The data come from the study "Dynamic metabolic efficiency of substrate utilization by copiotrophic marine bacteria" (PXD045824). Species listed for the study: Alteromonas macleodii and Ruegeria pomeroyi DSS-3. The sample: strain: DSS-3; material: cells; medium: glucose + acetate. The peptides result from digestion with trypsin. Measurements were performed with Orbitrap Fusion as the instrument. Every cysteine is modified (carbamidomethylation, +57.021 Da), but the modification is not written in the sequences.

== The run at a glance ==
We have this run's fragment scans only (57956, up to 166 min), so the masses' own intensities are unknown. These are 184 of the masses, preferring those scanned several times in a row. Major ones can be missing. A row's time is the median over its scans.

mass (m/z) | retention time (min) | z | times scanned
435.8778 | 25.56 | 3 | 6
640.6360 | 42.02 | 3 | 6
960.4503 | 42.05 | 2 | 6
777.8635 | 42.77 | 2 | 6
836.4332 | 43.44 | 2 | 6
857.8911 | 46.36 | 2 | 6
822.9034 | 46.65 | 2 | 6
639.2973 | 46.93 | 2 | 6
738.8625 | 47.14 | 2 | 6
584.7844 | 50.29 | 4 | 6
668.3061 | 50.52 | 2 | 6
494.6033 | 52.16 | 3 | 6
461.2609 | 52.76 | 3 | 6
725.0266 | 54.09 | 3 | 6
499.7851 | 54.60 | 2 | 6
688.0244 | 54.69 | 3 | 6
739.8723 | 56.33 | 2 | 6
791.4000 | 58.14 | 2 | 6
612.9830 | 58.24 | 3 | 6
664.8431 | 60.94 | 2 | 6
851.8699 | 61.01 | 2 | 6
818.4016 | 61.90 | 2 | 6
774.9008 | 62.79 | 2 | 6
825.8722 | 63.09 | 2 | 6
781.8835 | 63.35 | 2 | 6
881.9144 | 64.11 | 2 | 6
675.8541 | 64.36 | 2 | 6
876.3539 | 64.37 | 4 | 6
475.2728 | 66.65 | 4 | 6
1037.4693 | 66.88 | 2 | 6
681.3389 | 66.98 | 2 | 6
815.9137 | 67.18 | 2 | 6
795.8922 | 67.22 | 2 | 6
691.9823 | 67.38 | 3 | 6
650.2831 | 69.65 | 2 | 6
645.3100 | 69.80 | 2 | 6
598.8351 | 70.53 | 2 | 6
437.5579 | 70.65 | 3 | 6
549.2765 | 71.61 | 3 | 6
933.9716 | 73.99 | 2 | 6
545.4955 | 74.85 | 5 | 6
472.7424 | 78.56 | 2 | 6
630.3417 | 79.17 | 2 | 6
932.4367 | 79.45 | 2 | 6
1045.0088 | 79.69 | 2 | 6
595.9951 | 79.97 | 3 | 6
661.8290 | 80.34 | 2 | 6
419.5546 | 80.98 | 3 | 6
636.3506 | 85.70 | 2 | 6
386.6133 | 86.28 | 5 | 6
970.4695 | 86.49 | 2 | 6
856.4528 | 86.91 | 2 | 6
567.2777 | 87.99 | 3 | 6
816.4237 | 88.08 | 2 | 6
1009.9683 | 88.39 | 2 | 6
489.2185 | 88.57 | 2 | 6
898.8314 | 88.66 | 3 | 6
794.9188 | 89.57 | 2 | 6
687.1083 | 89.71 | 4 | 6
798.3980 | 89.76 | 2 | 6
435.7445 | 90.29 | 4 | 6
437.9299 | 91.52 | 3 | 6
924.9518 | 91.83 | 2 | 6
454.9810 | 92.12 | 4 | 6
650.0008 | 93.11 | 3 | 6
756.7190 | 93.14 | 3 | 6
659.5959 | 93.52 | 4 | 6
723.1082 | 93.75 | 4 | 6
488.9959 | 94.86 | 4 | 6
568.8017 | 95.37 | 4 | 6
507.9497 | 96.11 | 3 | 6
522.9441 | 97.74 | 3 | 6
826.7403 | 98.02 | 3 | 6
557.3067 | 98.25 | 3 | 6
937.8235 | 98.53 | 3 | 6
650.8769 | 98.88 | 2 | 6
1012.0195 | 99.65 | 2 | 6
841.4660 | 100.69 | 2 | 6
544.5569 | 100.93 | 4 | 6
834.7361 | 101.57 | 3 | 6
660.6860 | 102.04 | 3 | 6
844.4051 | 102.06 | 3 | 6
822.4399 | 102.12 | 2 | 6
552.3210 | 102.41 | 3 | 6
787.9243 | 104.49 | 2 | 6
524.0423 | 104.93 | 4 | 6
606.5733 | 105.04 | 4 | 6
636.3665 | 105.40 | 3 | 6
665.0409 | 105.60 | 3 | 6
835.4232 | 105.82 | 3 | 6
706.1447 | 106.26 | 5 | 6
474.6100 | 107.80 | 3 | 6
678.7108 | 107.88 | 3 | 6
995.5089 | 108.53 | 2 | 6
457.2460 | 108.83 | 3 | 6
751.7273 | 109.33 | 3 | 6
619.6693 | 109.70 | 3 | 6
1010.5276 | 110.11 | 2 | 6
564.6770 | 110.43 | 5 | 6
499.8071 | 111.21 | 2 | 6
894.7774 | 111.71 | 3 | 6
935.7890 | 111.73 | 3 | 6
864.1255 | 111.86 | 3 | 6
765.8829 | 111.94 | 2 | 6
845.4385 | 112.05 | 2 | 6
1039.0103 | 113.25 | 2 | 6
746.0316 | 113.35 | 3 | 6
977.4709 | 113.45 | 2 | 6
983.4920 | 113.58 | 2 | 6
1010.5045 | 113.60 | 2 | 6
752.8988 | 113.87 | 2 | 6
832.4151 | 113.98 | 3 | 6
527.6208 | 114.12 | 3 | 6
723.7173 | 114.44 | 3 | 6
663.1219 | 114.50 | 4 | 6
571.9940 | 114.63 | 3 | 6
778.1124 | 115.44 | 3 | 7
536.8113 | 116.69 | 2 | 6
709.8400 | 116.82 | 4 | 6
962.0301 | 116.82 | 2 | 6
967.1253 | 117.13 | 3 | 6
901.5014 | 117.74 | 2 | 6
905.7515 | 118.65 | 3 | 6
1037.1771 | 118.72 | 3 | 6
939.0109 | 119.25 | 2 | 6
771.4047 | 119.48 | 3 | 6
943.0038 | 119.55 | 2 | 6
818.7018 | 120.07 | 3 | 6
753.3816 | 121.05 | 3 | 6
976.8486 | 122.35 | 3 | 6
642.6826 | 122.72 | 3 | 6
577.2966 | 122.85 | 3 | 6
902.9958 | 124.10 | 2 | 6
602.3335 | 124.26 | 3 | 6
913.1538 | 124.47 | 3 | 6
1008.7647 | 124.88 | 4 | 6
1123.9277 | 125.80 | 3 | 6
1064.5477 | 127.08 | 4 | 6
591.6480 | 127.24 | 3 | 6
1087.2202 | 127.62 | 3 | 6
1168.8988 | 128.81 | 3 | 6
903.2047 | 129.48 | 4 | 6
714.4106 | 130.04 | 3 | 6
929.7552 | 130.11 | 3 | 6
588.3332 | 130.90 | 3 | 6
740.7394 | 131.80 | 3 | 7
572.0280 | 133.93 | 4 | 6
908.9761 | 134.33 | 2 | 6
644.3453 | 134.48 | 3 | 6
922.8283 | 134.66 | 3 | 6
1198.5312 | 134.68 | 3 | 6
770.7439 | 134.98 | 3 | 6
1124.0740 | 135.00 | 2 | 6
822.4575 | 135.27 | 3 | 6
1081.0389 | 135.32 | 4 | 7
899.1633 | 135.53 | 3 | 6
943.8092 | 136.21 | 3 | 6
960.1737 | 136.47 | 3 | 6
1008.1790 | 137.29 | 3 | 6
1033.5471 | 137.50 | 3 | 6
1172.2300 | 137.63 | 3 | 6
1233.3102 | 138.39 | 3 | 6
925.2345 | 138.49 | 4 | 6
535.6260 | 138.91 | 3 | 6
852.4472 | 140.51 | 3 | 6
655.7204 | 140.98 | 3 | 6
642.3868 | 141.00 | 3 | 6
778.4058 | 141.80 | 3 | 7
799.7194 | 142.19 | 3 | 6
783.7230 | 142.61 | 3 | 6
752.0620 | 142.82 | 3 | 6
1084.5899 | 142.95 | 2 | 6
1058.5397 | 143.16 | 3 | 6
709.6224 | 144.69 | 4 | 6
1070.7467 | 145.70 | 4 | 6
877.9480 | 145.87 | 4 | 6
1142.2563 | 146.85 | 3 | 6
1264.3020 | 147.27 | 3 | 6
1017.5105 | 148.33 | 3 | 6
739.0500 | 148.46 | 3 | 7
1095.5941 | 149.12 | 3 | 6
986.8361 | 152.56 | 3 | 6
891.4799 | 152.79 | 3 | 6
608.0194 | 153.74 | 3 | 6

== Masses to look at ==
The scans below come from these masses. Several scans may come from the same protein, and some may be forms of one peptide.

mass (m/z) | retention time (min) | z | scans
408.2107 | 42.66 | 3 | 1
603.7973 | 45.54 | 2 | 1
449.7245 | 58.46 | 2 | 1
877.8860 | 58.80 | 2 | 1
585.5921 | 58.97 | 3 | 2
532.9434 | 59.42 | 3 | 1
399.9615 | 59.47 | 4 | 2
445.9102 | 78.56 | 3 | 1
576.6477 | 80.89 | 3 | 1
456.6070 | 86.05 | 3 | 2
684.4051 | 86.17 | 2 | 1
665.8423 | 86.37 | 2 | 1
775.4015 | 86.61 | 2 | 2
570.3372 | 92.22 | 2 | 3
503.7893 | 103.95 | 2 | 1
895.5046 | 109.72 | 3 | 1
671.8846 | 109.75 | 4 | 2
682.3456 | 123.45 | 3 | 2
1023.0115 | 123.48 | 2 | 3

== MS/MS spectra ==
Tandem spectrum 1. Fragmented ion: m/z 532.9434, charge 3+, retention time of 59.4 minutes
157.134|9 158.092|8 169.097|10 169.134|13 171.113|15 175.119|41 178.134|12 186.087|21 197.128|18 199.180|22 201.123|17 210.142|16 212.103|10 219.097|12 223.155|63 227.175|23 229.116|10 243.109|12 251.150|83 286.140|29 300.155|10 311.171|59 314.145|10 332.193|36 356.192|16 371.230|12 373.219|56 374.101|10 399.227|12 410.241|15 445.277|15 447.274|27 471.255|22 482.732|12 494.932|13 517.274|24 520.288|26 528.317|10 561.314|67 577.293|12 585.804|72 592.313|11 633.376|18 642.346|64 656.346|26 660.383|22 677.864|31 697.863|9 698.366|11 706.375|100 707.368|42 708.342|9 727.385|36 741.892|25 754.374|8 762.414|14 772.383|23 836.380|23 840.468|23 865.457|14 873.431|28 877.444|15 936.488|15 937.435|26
Sequences that fit:
  GGAGALHRDELFPTR [90%]
Protein: Pyruvate ferredoxin/flavodoxin oxidoreductase family protein (SPO1873, Q5LS95)
Interpreted peaks:
175.119	y1
373.219	y3
520.288	y4
633.376	y5
762.414	y6
877.444	y7
517.274	y8^2
585.804	y9^2
642.346	y10^2
677.864	y11^2
706.375	y12^2
471.255	y12^3
741.892	y13^2
494.932	y13^3
186.087	b3
243.109	b4
314.145	b5
482.732	b10^2
356.192	y3-17
577.293	y9-17^2
697.863	y12-17^2
158.092	a3
698.366	y12-17^2 M+1

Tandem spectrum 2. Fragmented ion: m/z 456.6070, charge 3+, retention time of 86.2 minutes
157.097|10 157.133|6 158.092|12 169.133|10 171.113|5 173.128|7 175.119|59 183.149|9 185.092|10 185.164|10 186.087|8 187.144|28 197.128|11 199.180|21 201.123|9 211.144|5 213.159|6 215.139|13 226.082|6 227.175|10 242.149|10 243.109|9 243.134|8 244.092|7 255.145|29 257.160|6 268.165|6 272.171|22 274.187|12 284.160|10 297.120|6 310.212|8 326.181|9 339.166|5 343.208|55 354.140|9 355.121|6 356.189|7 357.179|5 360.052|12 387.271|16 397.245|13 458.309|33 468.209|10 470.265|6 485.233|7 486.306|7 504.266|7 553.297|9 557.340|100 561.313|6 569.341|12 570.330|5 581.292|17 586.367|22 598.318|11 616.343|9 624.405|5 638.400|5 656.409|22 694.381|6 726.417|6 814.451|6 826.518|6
Sequences that fit:
  SPVLLNGTQALVR [99%]
Protein: Pyruvate ferredoxin/flavodoxin oxidoreductase family protein (SPO1873, Q5LS95)
Interpreted peaks:
175.119	y1
274.187	y2
387.271	y3
458.309	y4
586.367	y5
185.092	b2
284.160	b3
397.245	b4
158.092	y1-17
257.160	y2-17
569.341	y5-17
157.097	a2
310.212	internal PVL
Apparently also in the isolation window: ILENAGLVTIAPR, 3+, precursor 456.27. Ions: b2 227.175, y2 272.171, y3 343.208, y5 557.340, b6 598.318, y6 656.409, y8 826.518

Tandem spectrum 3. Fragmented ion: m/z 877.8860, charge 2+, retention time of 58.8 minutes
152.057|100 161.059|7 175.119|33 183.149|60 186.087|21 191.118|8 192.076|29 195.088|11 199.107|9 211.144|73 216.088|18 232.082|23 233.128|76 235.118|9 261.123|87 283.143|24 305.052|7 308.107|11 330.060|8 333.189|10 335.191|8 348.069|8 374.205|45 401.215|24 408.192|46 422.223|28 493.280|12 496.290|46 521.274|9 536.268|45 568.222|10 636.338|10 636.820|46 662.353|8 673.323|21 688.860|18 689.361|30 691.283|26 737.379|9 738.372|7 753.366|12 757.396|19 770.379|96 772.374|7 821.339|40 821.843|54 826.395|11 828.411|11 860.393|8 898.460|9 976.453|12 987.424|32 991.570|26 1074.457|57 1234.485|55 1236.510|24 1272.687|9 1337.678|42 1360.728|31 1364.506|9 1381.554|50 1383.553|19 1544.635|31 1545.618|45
Sequences that fit:
  LPYFCSGCPHNSSTK [99%]
Protein: Pyruvate ferredoxin/flavodoxin oxidoreductase family protein (SPO1873, Q5LS95)
Interpreted peaks:
335.191	y3
422.223	y4
536.268	y5
673.323	y6
770.379	y7
987.424	y9
1074.457	y10
1234.485	y11
1381.554	y12
691.283	y12^2
1544.635	y13
821.339	y14^2
211.144	b2
374.205	b3
521.274	b4
183.149	a2
493.280	a4
408.192	internal PYF
568.222	internal PYFC
821.843	y14^2 M+1

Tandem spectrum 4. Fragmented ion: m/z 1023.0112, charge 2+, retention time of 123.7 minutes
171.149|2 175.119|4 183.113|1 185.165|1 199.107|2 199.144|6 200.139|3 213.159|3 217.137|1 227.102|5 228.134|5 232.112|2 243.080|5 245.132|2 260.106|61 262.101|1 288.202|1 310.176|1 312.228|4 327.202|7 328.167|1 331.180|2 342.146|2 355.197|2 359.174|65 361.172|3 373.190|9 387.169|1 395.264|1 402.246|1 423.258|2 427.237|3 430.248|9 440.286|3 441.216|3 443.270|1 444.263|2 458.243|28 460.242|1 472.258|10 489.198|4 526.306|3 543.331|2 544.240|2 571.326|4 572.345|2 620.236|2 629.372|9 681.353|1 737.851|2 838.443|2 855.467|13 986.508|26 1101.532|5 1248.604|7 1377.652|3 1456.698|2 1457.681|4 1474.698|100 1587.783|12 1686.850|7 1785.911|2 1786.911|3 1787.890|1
Sequences that fit:
  MQVVIPEFDMPEGGLNIR [99%]
Protein: Pyruvate ferredoxin/flavodoxin oxidoreductase family protein (SPO1873, Q5LS95)
Interpreted peaks:
175.119	y1
288.202	y2
402.246	y3
629.372	y6
855.467	y8
986.508	y9
1101.532	y10
1248.604	y11
1377.652	y12
1474.698	y13
737.851	y13^2
1587.783	y14
1686.850	y15
1785.911	y16
260.106	b2
359.174	b3
458.243	b4
571.326	b5
838.443	y8-17
1456.698	y13-18
1457.681	y13-17
243.080	b2-17
342.146	b3-17
441.216	b4-17
232.112	a2
331.180	a3
430.248	a4
543.331	a5
171.149	internal VV-28
185.165	internal VI-28
199.107	internal PE-28
199.144	internal VV
200.139	internal QV-28
213.159	internal VI
227.102	internal PE
228.134	internal QV
312.228	internal VVI
327.202	internal QVV
440.286	internal QVVI
489.198	internal PEFD
620.236	internal PEFDM
1786.911	y16 M+1

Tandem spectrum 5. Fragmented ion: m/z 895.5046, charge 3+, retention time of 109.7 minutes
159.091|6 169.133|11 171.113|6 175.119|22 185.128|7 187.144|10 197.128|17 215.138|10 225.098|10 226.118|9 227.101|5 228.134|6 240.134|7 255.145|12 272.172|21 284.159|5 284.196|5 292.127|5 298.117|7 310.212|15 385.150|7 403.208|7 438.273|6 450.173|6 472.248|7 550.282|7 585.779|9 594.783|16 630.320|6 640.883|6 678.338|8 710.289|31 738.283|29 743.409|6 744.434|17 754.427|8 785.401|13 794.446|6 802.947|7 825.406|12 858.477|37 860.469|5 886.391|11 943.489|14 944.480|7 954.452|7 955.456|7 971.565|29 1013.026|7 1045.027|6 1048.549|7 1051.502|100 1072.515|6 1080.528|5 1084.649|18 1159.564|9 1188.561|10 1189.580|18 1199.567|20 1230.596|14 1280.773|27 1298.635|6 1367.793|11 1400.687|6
Sequences that fit:
  LTLNDKFDLEKSPVLLNGTQALVR [90%]
Protein: Pyruvate ferredoxin/flavodoxin oxidoreductase family protein (SPO1873, Q5LS95)
Interpreted peaks:
175.119	y1
744.434	y7
858.477	y8
971.565	y9
1084.649	y10
1280.773	y12
640.883	y12^2
1367.793	y13
215.138	b2
197.128	b2-18
310.212	b3-18
187.144	a2
284.159	internal SPV
284.196	internal ALV

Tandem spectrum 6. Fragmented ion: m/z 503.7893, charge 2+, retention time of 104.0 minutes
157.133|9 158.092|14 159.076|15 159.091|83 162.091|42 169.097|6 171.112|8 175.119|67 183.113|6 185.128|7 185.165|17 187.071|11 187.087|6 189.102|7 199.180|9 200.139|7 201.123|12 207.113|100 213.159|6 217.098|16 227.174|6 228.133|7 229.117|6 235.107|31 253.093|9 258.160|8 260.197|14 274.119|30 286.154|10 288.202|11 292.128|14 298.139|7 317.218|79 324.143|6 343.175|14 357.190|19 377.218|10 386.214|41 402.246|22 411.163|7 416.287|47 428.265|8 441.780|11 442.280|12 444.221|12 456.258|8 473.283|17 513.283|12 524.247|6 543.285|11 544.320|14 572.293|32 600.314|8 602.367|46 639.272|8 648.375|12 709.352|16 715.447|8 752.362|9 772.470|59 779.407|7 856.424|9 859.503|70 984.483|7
Sequences that fit:
  FSGLWVGLK [99%]
Protein: Pyruvate ferredoxin/flavodoxin oxidoreductase family protein (SPO1873, Q5LS95)
Interpreted peaks:
260.197	y2
317.218	y3
416.287	y4
602.367	y5
715.447	y6
772.470	y7
859.503	y8
235.107	b2
292.128	b3
217.098	b2-18
274.119	b3-18
207.113	a2
258.160	internal WV-28
286.154	internal WV
343.175	internal WVG
357.190	internal GLW
444.221	internal SGLW
456.258	internal GLWV
159.091	immonium W
Apparently also in the isolation window: LGTDHIDLYQFHWPNR, 4+, precursor 503.75. Ions: b2 171.112, y1 175.119, y3 386.214, b5 524.247, y4 572.293, y5 709.352, b7 752.362, y6 856.424, y7 984.483

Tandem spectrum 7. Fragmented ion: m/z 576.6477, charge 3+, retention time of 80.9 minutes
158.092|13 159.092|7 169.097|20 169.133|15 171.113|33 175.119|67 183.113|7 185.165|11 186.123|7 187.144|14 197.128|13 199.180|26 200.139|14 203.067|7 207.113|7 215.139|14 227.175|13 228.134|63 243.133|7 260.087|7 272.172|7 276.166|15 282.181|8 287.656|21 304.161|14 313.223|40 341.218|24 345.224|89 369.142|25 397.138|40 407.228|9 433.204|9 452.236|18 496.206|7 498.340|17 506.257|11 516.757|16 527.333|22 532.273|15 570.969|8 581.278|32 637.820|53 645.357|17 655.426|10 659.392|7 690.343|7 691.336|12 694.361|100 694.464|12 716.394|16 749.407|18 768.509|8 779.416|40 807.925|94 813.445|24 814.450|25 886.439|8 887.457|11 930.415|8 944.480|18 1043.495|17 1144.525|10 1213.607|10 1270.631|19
Sequences that fit:
  LGGILIEEGRETDGIR [99%]
Protein: Pyruvate ferredoxin/flavodoxin oxidoreductase family protein (SPO1873, Q5LS95)
Interpreted peaks:
175.119	y1
345.224	y3
690.343	y6
452.236	y8^2
516.757	y9^2
581.278	y10^2
637.820	y11^2
694.361	y12^2
779.416	y14^2
807.925	y15^2
171.113	b2
228.134	b3
341.218	b4
158.092	y1-17
886.439	y8-17
1144.525	y10-17
200.139	a3
313.223	a4
570.969	parent-17^3
199.180	internal IL-28
215.139	internal IE-28
227.175	internal IL
243.133	internal IE

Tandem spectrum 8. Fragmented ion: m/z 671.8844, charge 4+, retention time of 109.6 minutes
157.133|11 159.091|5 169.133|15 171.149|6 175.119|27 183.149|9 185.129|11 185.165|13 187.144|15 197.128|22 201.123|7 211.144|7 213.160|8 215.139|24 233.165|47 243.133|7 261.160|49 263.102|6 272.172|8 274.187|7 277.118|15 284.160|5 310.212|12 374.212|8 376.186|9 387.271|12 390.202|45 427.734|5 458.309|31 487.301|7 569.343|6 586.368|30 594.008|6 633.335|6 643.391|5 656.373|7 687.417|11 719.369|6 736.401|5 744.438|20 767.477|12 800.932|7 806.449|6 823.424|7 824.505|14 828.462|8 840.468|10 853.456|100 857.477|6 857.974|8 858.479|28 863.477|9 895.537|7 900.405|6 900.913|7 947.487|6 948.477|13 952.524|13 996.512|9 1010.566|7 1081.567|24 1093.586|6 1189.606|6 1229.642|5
The same neutral mass as scan 5, at another charge and at about the same time. Recurring here: scan 5's b2, y1, y7 and y8.
Sequences that fit:
  LTLNDKFDLEKSPVLLNGTQALVR [90%]
Protein: Pyruvate ferredoxin/flavodoxin oxidoreductase family protein (SPO1873, Q5LS95)
Interpreted peaks:
175.119	y1
274.187	y2
387.271	y3
458.309	y4
586.368	y5
687.417	y6
744.438	y7
858.479	y8
215.139	b2
947.487	b8
1189.606	b10
800.932	b14^2
857.477	b15^2
569.343	y5-17
840.468	y8-18
197.128	b2-18
310.212	b3-18
187.144	a2
284.160	internal SPV
376.186	internal FDL
857.974	b15^2 M+1

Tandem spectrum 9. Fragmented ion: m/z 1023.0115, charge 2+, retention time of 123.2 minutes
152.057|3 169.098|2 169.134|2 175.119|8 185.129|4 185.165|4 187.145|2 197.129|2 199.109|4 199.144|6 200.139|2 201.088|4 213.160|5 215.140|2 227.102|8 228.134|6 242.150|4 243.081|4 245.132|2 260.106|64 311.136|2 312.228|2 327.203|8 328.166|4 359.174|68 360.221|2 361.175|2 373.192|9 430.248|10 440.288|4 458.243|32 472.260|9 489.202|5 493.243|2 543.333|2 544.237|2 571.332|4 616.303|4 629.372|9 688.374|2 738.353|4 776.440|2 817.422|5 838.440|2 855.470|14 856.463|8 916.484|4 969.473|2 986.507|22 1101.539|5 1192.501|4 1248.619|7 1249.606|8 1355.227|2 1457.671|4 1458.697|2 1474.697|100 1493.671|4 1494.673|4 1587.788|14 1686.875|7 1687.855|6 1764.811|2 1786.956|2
Same precursor as scan 4. Recurring here: that scan's b5, y1, y6, y8, y9, y10, y13 and y14.
Sequences that fit:
  MQVVIPEFDMPEGGLNIR [99%]
Protein: Pyruvate ferredoxin/flavodoxin oxidoreductase family protein (SPO1873, Q5LS95)
Interpreted peaks:
175.119	y1
629.372	y6
855.470	y8
986.507	y9
1101.539	y10
1474.697	y13
1587.788	y14
260.106	b2
359.174	b3
458.243	b4
571.332	b5
838.440	y8-17
969.473	y9-17
1457.671	y13-17
243.081	b2-17
430.248	a4
543.333	a5
185.165	internal VI-28
199.109	internal PE-28
199.144	internal VV
200.139	internal QV-28
213.160	internal VI
227.102	internal PE
228.134	internal QV
312.228	internal VVI
327.203	internal QVV
440.288	internal QVVI

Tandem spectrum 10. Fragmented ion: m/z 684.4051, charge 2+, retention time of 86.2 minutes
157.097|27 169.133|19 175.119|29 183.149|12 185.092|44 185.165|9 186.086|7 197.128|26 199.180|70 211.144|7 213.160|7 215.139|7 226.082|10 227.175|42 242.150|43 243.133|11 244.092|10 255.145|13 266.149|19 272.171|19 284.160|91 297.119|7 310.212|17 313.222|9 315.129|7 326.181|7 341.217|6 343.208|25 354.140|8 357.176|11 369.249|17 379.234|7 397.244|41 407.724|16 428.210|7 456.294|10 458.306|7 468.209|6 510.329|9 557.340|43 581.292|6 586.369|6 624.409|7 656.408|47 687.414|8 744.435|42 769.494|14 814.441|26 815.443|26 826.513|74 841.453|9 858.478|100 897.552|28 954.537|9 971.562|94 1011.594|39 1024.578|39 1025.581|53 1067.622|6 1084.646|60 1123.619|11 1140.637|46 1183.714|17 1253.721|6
Same neutral mass as scan 2, in a different charge state and at about the same time. Shared peaks include that scan's b2, b3, b4, y1, y4 and y5.
Sequences that fit:
  SPVLLNGTQALVR [99%]
Protein: Pyruvate ferredoxin/flavodoxin oxidoreductase family protein (SPO1873, Q5LS95)
Interpreted peaks:
175.119	y1
458.306	y4
586.369	y5
687.414	y6
744.435	y7
858.478	y8
971.562	y9
1084.646	y10
1183.714	y11
185.092	b2
284.160	b3
397.244	b4
510.329	b5
841.453	y8-17
954.537	y9-17
1067.622	y10-17
266.149	b3-18
379.234	b4-18
157.097	a2
369.249	a4
169.133	internal PV-28
185.165	internal VL-28
197.128	internal PV
199.180	internal LL-28
213.160	internal VL
227.175	internal LL
310.212	internal PVL
Apparently also in the isolation window: AGLVPLPGPVTSTR, 2+, precursor 682.90. Ions: b3 242.150, b4 341.217, y8 814.441, y10 1024.578

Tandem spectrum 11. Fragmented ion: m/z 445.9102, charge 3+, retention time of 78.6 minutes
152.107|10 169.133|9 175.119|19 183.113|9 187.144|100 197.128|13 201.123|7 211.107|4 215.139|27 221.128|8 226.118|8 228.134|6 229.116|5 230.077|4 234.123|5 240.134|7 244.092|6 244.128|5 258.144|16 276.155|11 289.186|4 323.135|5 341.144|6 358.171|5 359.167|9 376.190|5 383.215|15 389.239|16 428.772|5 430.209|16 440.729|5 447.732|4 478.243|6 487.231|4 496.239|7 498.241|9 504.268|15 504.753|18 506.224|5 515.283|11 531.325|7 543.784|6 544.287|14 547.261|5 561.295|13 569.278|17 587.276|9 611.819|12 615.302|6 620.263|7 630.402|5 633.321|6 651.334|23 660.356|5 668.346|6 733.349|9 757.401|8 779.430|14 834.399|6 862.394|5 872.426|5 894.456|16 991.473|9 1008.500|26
Sequences that fit:
  LTLNDKFDLEK [99%]
Protein: Pyruvate ferredoxin/flavodoxin oxidoreductase family protein (SPO1873, Q5LS95)
Interpreted peaks:
276.155	y2
389.239	y3
504.268	y4
651.334	y5
779.430	y6
894.456	y7
447.732	y7^2
1008.500	y8
504.753	y8^2
561.295	y9^2
611.819	y10^2
215.139	b2
258.144	y2-18
633.321	y5-18
991.473	y8-17
496.239	y8-17^2
197.128	b2-18
187.144	a2
228.134	internal LN
230.077	internal ND
244.128	internal DK
358.171	internal NDK
506.224	internal DKFD
Apparently also in the isolation window: IDQRFPLDQVADAHR, 4+, precursor 445.98. Ions: y1 175.119, b2 229.116, y3 383.215, y4 498.241, y5 569.278, y6 668.346, b6 757.401

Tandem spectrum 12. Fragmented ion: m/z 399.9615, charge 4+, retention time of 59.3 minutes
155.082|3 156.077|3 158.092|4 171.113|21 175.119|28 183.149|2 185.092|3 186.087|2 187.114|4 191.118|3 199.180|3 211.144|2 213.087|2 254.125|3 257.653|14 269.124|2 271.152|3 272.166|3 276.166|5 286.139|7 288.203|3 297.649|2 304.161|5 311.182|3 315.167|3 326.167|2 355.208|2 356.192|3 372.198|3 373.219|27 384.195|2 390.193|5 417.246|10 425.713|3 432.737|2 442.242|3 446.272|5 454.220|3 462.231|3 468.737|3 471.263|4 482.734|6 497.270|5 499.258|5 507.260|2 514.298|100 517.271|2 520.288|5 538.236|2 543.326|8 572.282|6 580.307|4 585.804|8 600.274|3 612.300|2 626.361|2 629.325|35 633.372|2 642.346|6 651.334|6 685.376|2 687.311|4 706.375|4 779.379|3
The same neutral mass as scan 1, at another charge and at about the same time. Shared peaks include that scan's y1, y3, y4, y5, y8^2, y9^2, y10^2 and y12^2.
Sequences that fit:
  GGAGALHRDELFPTR [99%]
Protein: Pyruvate ferredoxin/flavodoxin oxidoreductase family protein (SPO1873, Q5LS95)
Interpreted peaks:
175.119	y1
276.166	y2
373.219	y3
187.114	y3^2
520.288	y4
633.372	y5
517.271	y8^2
585.804	y9^2
642.346	y10^2
706.375	y12^2
186.087	b3
482.734	b10^2
355.208	y3-18
356.192	y3-17
158.092	a3
538.236	internal HRDE
Apparently also in the isolation window: GIDPLER, 2+, precursor 400.22. Ions: b2 171.113, b3 286.139, y2 304.161, y3 417.246, y4 514.298, y5 629.325

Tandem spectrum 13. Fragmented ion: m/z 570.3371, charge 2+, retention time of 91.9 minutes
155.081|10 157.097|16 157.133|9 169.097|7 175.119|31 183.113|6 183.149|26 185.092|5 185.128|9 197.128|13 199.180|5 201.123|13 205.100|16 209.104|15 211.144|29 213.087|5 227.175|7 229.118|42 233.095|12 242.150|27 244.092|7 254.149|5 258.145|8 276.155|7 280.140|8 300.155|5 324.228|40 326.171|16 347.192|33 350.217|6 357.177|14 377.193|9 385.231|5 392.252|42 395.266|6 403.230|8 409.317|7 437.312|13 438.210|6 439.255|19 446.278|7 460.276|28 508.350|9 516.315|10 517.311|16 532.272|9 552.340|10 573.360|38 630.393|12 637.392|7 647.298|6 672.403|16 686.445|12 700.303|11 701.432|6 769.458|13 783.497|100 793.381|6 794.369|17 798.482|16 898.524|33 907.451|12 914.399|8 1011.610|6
Sequences that fit:
  GALDPILIAEK [99%]
Protein: Pyruvate ferredoxin/flavodoxin oxidoreductase family protein (SPO1873, Q5LS95)
Interpreted peaks:
276.155	y2
347.192	y3
460.276	y4
573.360	y5
686.445	y6
783.497	y7
392.252	y7^2
898.524	y8
1011.610	y9
242.150	b3
357.177	b4
258.145	y2-18
300.155	internal ALD
324.228	internal PIL
326.171	internal LDP
437.312	internal PILI
439.255	internal LDPI
508.350	internal PILIA
637.392	internal PILIAE
Apparently also in the isolation window: HATQFDVDPALALASR, 3+, precursor 571.30. Ions: y1 175.119, b2 209.104, b4 438.210, y5 517.311, y6 630.393, b6 700.303, y7 701.432, y8 798.482, b8 914.399

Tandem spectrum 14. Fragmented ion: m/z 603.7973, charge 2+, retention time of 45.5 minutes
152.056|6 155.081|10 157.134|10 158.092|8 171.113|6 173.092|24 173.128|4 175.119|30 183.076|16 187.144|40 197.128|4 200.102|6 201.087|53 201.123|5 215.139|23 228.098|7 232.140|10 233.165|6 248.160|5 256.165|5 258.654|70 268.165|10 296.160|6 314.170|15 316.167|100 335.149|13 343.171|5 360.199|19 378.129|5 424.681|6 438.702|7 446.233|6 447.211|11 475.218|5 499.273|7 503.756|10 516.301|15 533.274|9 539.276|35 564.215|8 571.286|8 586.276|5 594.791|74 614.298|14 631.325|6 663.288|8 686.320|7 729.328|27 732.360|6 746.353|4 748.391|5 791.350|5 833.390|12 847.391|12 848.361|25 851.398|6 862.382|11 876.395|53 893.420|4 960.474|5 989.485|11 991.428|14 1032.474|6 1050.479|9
Sequences that fit:
  EAIFDDRQGR [99%]
Protein: Pyruvate ferredoxin/flavodoxin oxidoreductase family protein (SPO1873, Q5LS95)
Interpreted peaks:
175.119	y1
232.140	y2
360.199	y3
516.301	y4
631.325	y5
316.167	y5^2
746.353	y6
893.420	y7
447.211	y7^2
503.756	y8^2
539.276	y9^2
201.087	b2
314.170	b3
847.391	b7
1032.474	b9
158.092	y1-17
343.171	y3-17
499.273	y4-17
614.298	y5-17
729.328	y6-17
876.395	y7-17
438.702	y7-17^2
989.485	y8-17
183.076	b2-18
296.160	b3-18
173.092	a2
594.791	parent-18^2
378.129	internal FDD
Apparently also in the isolation window: TLEAQVNDCR, 2+, precursor 603.28. Ions: b2 215.139, y2 335.149, y4 564.215, y5 663.288, y6 791.350, y7 862.382, y8 991.428

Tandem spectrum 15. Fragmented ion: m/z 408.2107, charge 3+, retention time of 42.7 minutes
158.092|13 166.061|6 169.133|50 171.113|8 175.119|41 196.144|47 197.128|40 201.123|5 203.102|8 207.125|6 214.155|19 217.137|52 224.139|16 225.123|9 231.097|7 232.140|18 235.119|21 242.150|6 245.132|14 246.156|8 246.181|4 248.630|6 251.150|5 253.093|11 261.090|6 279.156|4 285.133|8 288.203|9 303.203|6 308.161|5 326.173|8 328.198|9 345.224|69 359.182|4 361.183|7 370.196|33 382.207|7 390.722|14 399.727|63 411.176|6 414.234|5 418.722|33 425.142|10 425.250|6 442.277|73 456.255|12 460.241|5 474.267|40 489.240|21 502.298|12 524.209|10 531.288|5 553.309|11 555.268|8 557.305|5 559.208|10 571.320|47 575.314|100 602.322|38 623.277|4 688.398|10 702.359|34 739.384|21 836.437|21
Sequences that fit:
  LGDTPHLQEGR [99%]
Protein: Pyruvate ferredoxin/flavodoxin oxidoreductase family protein (SPO1873, Q5LS95)
Interpreted peaks:
175.119	y1
232.140	y2
361.183	y3
489.240	y4
602.322	y5
739.384	y6
370.196	y6^2
836.437	y7
418.722	y7^2
555.268	y10^2
171.113	b2
158.092	y1-17
460.241	y8-18^2

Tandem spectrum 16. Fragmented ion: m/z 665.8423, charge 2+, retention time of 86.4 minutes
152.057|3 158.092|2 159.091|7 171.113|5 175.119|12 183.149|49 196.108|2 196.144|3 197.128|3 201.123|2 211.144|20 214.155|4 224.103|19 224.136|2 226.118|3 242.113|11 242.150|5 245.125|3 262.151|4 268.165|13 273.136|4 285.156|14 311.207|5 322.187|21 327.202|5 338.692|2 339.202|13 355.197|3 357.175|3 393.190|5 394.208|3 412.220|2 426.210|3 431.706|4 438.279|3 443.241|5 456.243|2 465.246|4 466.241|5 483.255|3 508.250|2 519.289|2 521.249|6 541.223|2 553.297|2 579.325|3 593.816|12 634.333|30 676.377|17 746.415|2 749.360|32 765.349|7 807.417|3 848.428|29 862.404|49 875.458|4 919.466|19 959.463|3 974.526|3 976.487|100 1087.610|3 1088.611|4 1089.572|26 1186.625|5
Sequences that fit:
  GSPLGAVDLQMSR [99%]
Protein: Pyruvate ferredoxin/flavodoxin oxidoreductase family protein (SPO1873, Q5LS95)
Interpreted peaks:
175.119	y1
262.151	y2
393.190	y3
521.249	y4
634.333	y5
749.360	y6
848.428	y7
919.466	y8
976.487	y9
1089.572	y10
1186.625	y11
593.816	y11^2
242.113	b3
355.197	b4
412.220	b5
483.255	b6
158.092	y1-17
245.125	y2-17
959.463	y9-17
224.103	b3-18
394.208	b5-18
465.246	b6-18
327.202	a4
183.149	internal PL-28
211.144	internal PL
214.155	internal LQ-28
242.150	internal LQ
268.165	internal PLG
339.202	internal PLGA
357.175	internal DLQ
456.243	internal VDLQ
553.297	internal PLGAVD
Apparently also in the isolation window: LGNWPGAEADFR, 2+, precursor 666.82. Ions: b2 171.113, b3 285.156, y2 322.187, y4 508.250, y7 765.349, y8 862.404

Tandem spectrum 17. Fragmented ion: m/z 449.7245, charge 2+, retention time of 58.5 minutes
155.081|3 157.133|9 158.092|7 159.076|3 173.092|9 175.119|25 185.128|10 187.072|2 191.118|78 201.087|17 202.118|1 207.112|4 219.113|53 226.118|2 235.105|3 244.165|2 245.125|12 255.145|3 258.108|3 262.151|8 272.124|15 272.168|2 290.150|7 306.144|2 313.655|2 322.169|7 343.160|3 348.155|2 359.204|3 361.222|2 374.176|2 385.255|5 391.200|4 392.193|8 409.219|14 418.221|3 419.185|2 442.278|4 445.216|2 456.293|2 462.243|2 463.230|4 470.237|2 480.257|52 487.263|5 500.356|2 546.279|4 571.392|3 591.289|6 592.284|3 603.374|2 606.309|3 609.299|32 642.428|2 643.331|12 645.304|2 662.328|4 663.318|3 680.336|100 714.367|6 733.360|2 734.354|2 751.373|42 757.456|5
Sequences that fit:
  FAAEAFSR [99%]
Protein: Pyruvate ferredoxin/flavodoxin oxidoreductase family protein (SPO1873, Q5LS95)
Interpreted peaks:
175.119	y1
262.151	y2
409.219	y3
480.257	y4
609.299	y5
680.336	y6
751.373	y7
219.113	b2
290.150	b3
158.092	y1-17
245.125	y2-17
392.193	y3-17
462.243	y4-18
463.230	y4-17
591.289	y5-18
662.328	y6-18
733.360	y7-18
191.118	a2
173.092	internal AE-28
201.087	internal AE
272.124	internal AAE
306.144	internal AFS
343.160	internal AAEA
348.155	internal EAF
Apparently also in the isolation window: ALAPQGWR, 2+, precursor 449.75. Ions: b2 185.128, y3 418.221, y4 546.279, y5 643.331, y6 714.367

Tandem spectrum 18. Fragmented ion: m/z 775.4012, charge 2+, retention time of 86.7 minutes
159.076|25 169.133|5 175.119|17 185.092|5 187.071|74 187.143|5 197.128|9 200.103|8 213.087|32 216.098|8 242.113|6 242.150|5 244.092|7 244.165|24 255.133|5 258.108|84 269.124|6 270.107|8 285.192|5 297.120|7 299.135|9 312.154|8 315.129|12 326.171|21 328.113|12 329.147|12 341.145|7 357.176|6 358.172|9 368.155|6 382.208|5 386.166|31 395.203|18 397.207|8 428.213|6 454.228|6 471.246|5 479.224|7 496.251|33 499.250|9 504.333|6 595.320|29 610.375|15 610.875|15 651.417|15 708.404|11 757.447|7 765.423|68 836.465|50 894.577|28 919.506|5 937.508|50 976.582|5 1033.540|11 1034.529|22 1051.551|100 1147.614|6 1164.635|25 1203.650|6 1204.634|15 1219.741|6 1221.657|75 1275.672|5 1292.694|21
Sequences that fit:
  DAAAGLNTAGLVTGYR [99%]
Protein: Pyruvate ferredoxin/flavodoxin oxidoreductase family protein (SPO1873, Q5LS95)
Interpreted peaks:
175.119	y1
395.203	y3
496.251	y4
595.320	y5
708.404	y6
765.423	y7
836.465	y8
937.508	y9
1051.551	y10
1164.635	y11
1221.657	y12
1292.694	y13
187.071	b2
258.108	b3
329.147	b4
386.166	b5
499.250	b6
479.224	y4-17
919.506	y9-18
1033.540	y10-18
1034.529	y10-17
1147.614	y11-17
1203.650	y12-18
1204.634	y12-17
1275.672	y13-17
368.155	b5-18
159.076	a2
358.172	a5
200.103	internal AAG
216.098	internal NT
242.150	internal AGL

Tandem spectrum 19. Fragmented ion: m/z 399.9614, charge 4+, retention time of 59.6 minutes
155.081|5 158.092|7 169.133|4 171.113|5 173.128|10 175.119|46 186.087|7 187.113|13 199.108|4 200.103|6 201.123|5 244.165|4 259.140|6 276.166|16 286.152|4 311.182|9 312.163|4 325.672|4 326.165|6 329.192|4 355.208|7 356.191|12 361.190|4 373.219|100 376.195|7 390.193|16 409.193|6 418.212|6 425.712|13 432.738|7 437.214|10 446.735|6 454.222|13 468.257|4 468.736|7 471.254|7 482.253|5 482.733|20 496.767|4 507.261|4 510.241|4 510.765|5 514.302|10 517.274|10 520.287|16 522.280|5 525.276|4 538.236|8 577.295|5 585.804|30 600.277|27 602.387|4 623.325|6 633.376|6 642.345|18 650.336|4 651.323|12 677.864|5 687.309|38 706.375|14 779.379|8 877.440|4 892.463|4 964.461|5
The same precursor as scan 12 and at about the same time. Shared peaks include scan 12's y3, y3^2, y4, y5, y8^2, y9^2, y10^2 and y12^2.
Sequences that fit:
  GGAGALHRDELFPTR [99%]
Protein: Pyruvate ferredoxin/flavodoxin oxidoreductase family protein (SPO1873, Q5LS95)
Interpreted peaks:
175.119	y1
276.166	y2
373.219	y3
187.113	y3^2
520.287	y4
633.376	y5
877.440	y7
517.274	y8^2
585.804	y9^2
642.345	y10^2
677.864	y11^2
706.375	y12^2
471.254	y12^3
186.087	b3
418.212	b9^2
964.461	b10
482.733	b10^2
259.140	y2-17
355.208	y3-18
356.191	y3-17
577.295	y9-17^2
158.092	a3
171.113	internal PT-28
199.108	internal PT
200.103	internal AGA
409.193	internal HRD
522.280	internal LHRD
538.236	internal HRDE

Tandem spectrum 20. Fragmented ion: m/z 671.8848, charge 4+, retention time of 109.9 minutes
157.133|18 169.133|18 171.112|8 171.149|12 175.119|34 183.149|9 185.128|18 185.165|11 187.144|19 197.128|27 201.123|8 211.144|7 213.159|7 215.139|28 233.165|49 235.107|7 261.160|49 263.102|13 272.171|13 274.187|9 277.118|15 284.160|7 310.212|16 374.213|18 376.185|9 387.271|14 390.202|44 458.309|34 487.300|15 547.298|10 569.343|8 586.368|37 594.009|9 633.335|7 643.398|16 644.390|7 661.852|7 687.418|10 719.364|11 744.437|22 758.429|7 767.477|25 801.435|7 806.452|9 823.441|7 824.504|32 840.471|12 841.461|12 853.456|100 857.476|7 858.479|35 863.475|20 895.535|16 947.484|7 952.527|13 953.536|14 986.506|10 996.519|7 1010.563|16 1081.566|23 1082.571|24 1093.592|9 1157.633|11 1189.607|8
The same precursor as scan 8 and at about the same time. Shared peaks include that scan's y1, y2, y3, y4, y5, y6, y7 and y8.
Sequences that fit:
  LTLNDKFDLEKSPVLLNGTQALVR [90%]
Protein: Pyruvate ferredoxin/flavodoxin oxidoreductase family protein (SPO1873, Q5LS95)
Interpreted peaks:
175.119	y1
274.187	y2
387.271	y3
458.309	y4
586.368	y5
687.418	y6
744.437	y7
858.479	y8
215.139	b2
947.484	b8
1189.607	b10
857.476	b15^2
569.343	y5-17
840.471	y8-18
197.128	b2-18
310.212	b3-18
187.144	a2
284.160	internal SPV
376.185	internal FDL

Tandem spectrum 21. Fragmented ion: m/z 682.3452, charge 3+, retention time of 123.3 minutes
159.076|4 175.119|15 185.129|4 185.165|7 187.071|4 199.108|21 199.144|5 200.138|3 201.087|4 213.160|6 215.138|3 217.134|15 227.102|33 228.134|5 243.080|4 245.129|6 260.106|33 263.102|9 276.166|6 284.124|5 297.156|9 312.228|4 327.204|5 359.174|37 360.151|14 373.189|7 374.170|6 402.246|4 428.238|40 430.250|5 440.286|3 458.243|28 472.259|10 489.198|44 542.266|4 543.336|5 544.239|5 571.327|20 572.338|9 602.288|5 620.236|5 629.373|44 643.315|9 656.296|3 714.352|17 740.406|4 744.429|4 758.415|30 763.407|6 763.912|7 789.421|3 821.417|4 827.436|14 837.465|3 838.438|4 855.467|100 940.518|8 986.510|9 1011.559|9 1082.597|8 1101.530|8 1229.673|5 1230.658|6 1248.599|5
The same neutral mass as scan 9, at another charge and at about the same time. Shared peaks include scan 9's b3, b4, b5, y1, y6, y8, y9 and y10.
Sequences that fit:
  MQVVIPEFDMPEGGLNIR [99%]
Protein: Pyruvate ferredoxin/flavodoxin oxidoreductase family protein (SPO1873, Q5LS95)
Interpreted peaks:
175.119	y1
402.246	y3
629.373	y6
758.415	y7
855.467	y8
428.238	y8^2
986.510	y9
1101.530	y10
1248.599	y11
260.106	b2
359.174	b3
458.243	b4
571.327	b5
740.406	y7-18
837.465	y8-18
838.438	y8-17
542.266	y10-18^2
243.080	b2-17
430.250	a4
543.336	a5
159.076	internal EG-28
185.165	internal VI-28
187.071	internal EG
199.108	internal PE-28
199.144	internal VV
200.138	internal QV-28
213.160	internal VI
227.102	internal PE
228.134	internal QV
263.102	internal FD
284.124	internal PEG
312.228	internal VVI
327.204	internal QVV
374.170	internal PEF
440.286	internal QVVI
489.198	internal PEFD
620.236	internal PEFDM

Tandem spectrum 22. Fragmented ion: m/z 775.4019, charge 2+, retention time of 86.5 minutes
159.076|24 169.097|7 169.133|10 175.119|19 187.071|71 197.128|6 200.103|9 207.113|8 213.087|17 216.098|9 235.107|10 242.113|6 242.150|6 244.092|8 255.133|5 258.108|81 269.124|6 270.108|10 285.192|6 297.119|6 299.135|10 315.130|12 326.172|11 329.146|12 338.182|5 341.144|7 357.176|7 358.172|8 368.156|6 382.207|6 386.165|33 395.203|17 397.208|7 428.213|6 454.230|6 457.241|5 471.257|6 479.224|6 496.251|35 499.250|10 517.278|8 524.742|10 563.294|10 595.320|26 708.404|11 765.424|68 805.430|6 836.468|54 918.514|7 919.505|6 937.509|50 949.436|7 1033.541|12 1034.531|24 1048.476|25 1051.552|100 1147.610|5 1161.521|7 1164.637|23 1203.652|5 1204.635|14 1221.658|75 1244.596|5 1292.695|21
The same precursor as scan 18 and at about the same time. Shared peaks include scan 18's y6, y7, y8, y9, y10, y11, y12 and y13.
Sequences that fit:
  DAAAGLNTAGLVTGYR [99%]
Protein: Pyruvate ferredoxin/flavodoxin oxidoreductase family protein (SPO1873, Q5LS95)
Interpreted peaks:
175.119	y1
338.182	y2
395.203	y3
496.251	y4
595.320	y5
708.404	y6
765.424	y7
836.468	y8
937.509	y9
1051.552	y10
1164.637	y11
1221.658	y12
1292.695	y13
187.071	b2
258.108	b3
329.146	b4
386.165	b5
499.250	b6
479.224	y4-17
919.505	y9-18
1033.541	y10-18
1034.531	y10-17
517.278	y10-18^2
1147.610	y11-17
1203.652	y12-18
1204.635	y12-17
368.156	b5-18
159.076	a2
358.172	a5
471.257	a6
200.103	internal AAG
216.098	internal NT
242.150	internal AGL

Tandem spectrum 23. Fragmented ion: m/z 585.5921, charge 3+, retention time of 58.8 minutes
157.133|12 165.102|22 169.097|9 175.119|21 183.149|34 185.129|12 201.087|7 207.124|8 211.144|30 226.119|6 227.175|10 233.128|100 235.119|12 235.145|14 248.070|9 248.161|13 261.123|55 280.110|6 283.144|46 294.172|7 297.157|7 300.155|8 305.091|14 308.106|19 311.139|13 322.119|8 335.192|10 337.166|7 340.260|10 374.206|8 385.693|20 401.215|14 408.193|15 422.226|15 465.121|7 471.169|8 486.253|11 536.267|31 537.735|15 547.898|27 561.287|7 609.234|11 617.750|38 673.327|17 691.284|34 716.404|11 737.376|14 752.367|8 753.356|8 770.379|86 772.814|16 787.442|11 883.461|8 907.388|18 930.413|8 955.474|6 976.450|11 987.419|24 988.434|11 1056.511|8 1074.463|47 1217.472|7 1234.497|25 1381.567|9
The same neutral mass as scan 3, in a different charge state and at about the same time. Recurring here: scan 3's y4, y5, y6, y7, y10, y11, y12 and y12^2.
Sequences that fit:
  LPYFCSGCPHNSSTK [99%]
Protein: Pyruvate ferredoxin/flavodoxin oxidoreductase family protein (SPO1873, Q5LS95)
Interpreted peaks:
248.161	y2
335.192	y3
422.226	y4
536.267	y5
673.327	y6
337.166	y6^2
770.379	y7
385.693	y7^2
930.413	y8
1074.463	y10
537.735	y10^2
1234.497	y11
617.750	y11^2
1381.567	y12
691.284	y12^2
772.814	y13^2
547.898	y14^3
211.144	b2
374.206	b3
752.367	y7-18
753.356	y7-17
1217.472	y11-17
609.234	y11-17^2
183.149	a2
207.124	internal PH-28
233.128	internal PY-28
235.119	internal PH
248.070	internal CS
261.123	internal PY
280.110	internal FC-28
283.144	internal YF-28
305.091	internal CSG
308.106	internal FC
311.139	internal YF
408.193	internal PYF
465.121	internal CSGC
471.169	internal YFC

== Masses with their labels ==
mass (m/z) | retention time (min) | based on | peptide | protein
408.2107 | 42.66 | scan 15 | LGDTPHLQEGR | Pyruvate ferredoxin/flavodoxin oxidoreductase family protein (Q5LS95)
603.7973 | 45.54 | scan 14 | EAIFDDRQGR | Pyruvate ferredoxin/flavodoxin oxidoreductase family protein (Q5LS95)
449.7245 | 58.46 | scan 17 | FAAEAFSR | Pyruvate ferredoxin/flavodoxin oxidoreductase family protein (Q5LS95)
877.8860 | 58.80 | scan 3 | LPYFCSGCPHNSSTK | Pyruvate ferredoxin/flavodoxin oxidoreductase family protein (Q5LS95)
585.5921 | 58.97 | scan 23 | LPYFCSGCPHNSSTK | Pyruvate ferredoxin/flavodoxin oxidoreductase family protein (Q5LS95)
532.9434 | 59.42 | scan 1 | GGAGALHRDELFPTR | Pyruvate ferredoxin/flavodoxin oxidoreductase family protein (Q5LS95)
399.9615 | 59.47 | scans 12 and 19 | GGAGALHRDELFPTR | Pyruvate ferredoxin/flavodoxin oxidoreductase family protein (Q5LS95)
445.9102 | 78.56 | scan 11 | LTLNDKFDLEK | Pyruvate ferredoxin/flavodoxin oxidoreductase family protein (Q5LS95)
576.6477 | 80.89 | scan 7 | LGGILIEEGRETDGIR | Pyruvate ferredoxin/flavodoxin oxidoreductase family protein (Q5LS95)
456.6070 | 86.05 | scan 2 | SPVLLNGTQALVR | Pyruvate ferredoxin/flavodoxin oxidoreductase family protein (Q5LS95)
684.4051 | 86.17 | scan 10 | SPVLLNGTQALVR | Pyruvate ferredoxin/flavodoxin oxidoreductase family protein (Q5LS95)
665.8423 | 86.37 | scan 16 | GSPLGAVDLQMSR | Pyruvate ferredoxin/flavodoxin oxidoreductase family protein (Q5LS95)
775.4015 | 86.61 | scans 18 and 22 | DAAAGLNTAGLVTGYR | Pyruvate ferredoxin/flavodoxin oxidoreductase family protein (Q5LS95)
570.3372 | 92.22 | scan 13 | GALDPILIAEK | Pyruvate ferredoxin/flavodoxin oxidoreductase family protein (Q5LS95)
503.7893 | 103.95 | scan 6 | FSGLWVGLK | Pyruvate ferredoxin/flavodoxin oxidoreductase family protein (Q5LS95)
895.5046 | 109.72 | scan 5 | LTLNDKFDLEKSPVLLNGTQALVR | Pyruvate ferredoxin/flavodoxin oxidoreductase family protein (Q5LS95)
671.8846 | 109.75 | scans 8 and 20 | LTLNDKFDLEKSPVLLNGTQALVR | Pyruvate ferredoxin/flavodoxin oxidoreductase family protein (Q5LS95)
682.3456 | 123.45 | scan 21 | MQVVIPEFDMPEGGLNIR | Pyruvate ferredoxin/flavodoxin oxidoreductase family protein (Q5LS95)
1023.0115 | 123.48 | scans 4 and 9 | MQVVIPEFDMPEGGLNIR | Pyruvate ferredoxin/flavodoxin oxidoreductase family protein (Q5LS95)

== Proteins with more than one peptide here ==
- Scans 1, 2, 3, 4, 5, 6, 7, 8, 9, 10, 11, 12, 13, 14, 15, 16, 17, 18, 19, 20, 21, 22 and 23: 14 peptides of Pyruvate ferredoxin/flavodoxin oxidoreductase family protein (SPO1873, Q5LS95). These scans cover residues 6-29, 38-66, 192-200, 219-247, 254-261, 350-359, 367-408 and 430-444 of its 1139 residues.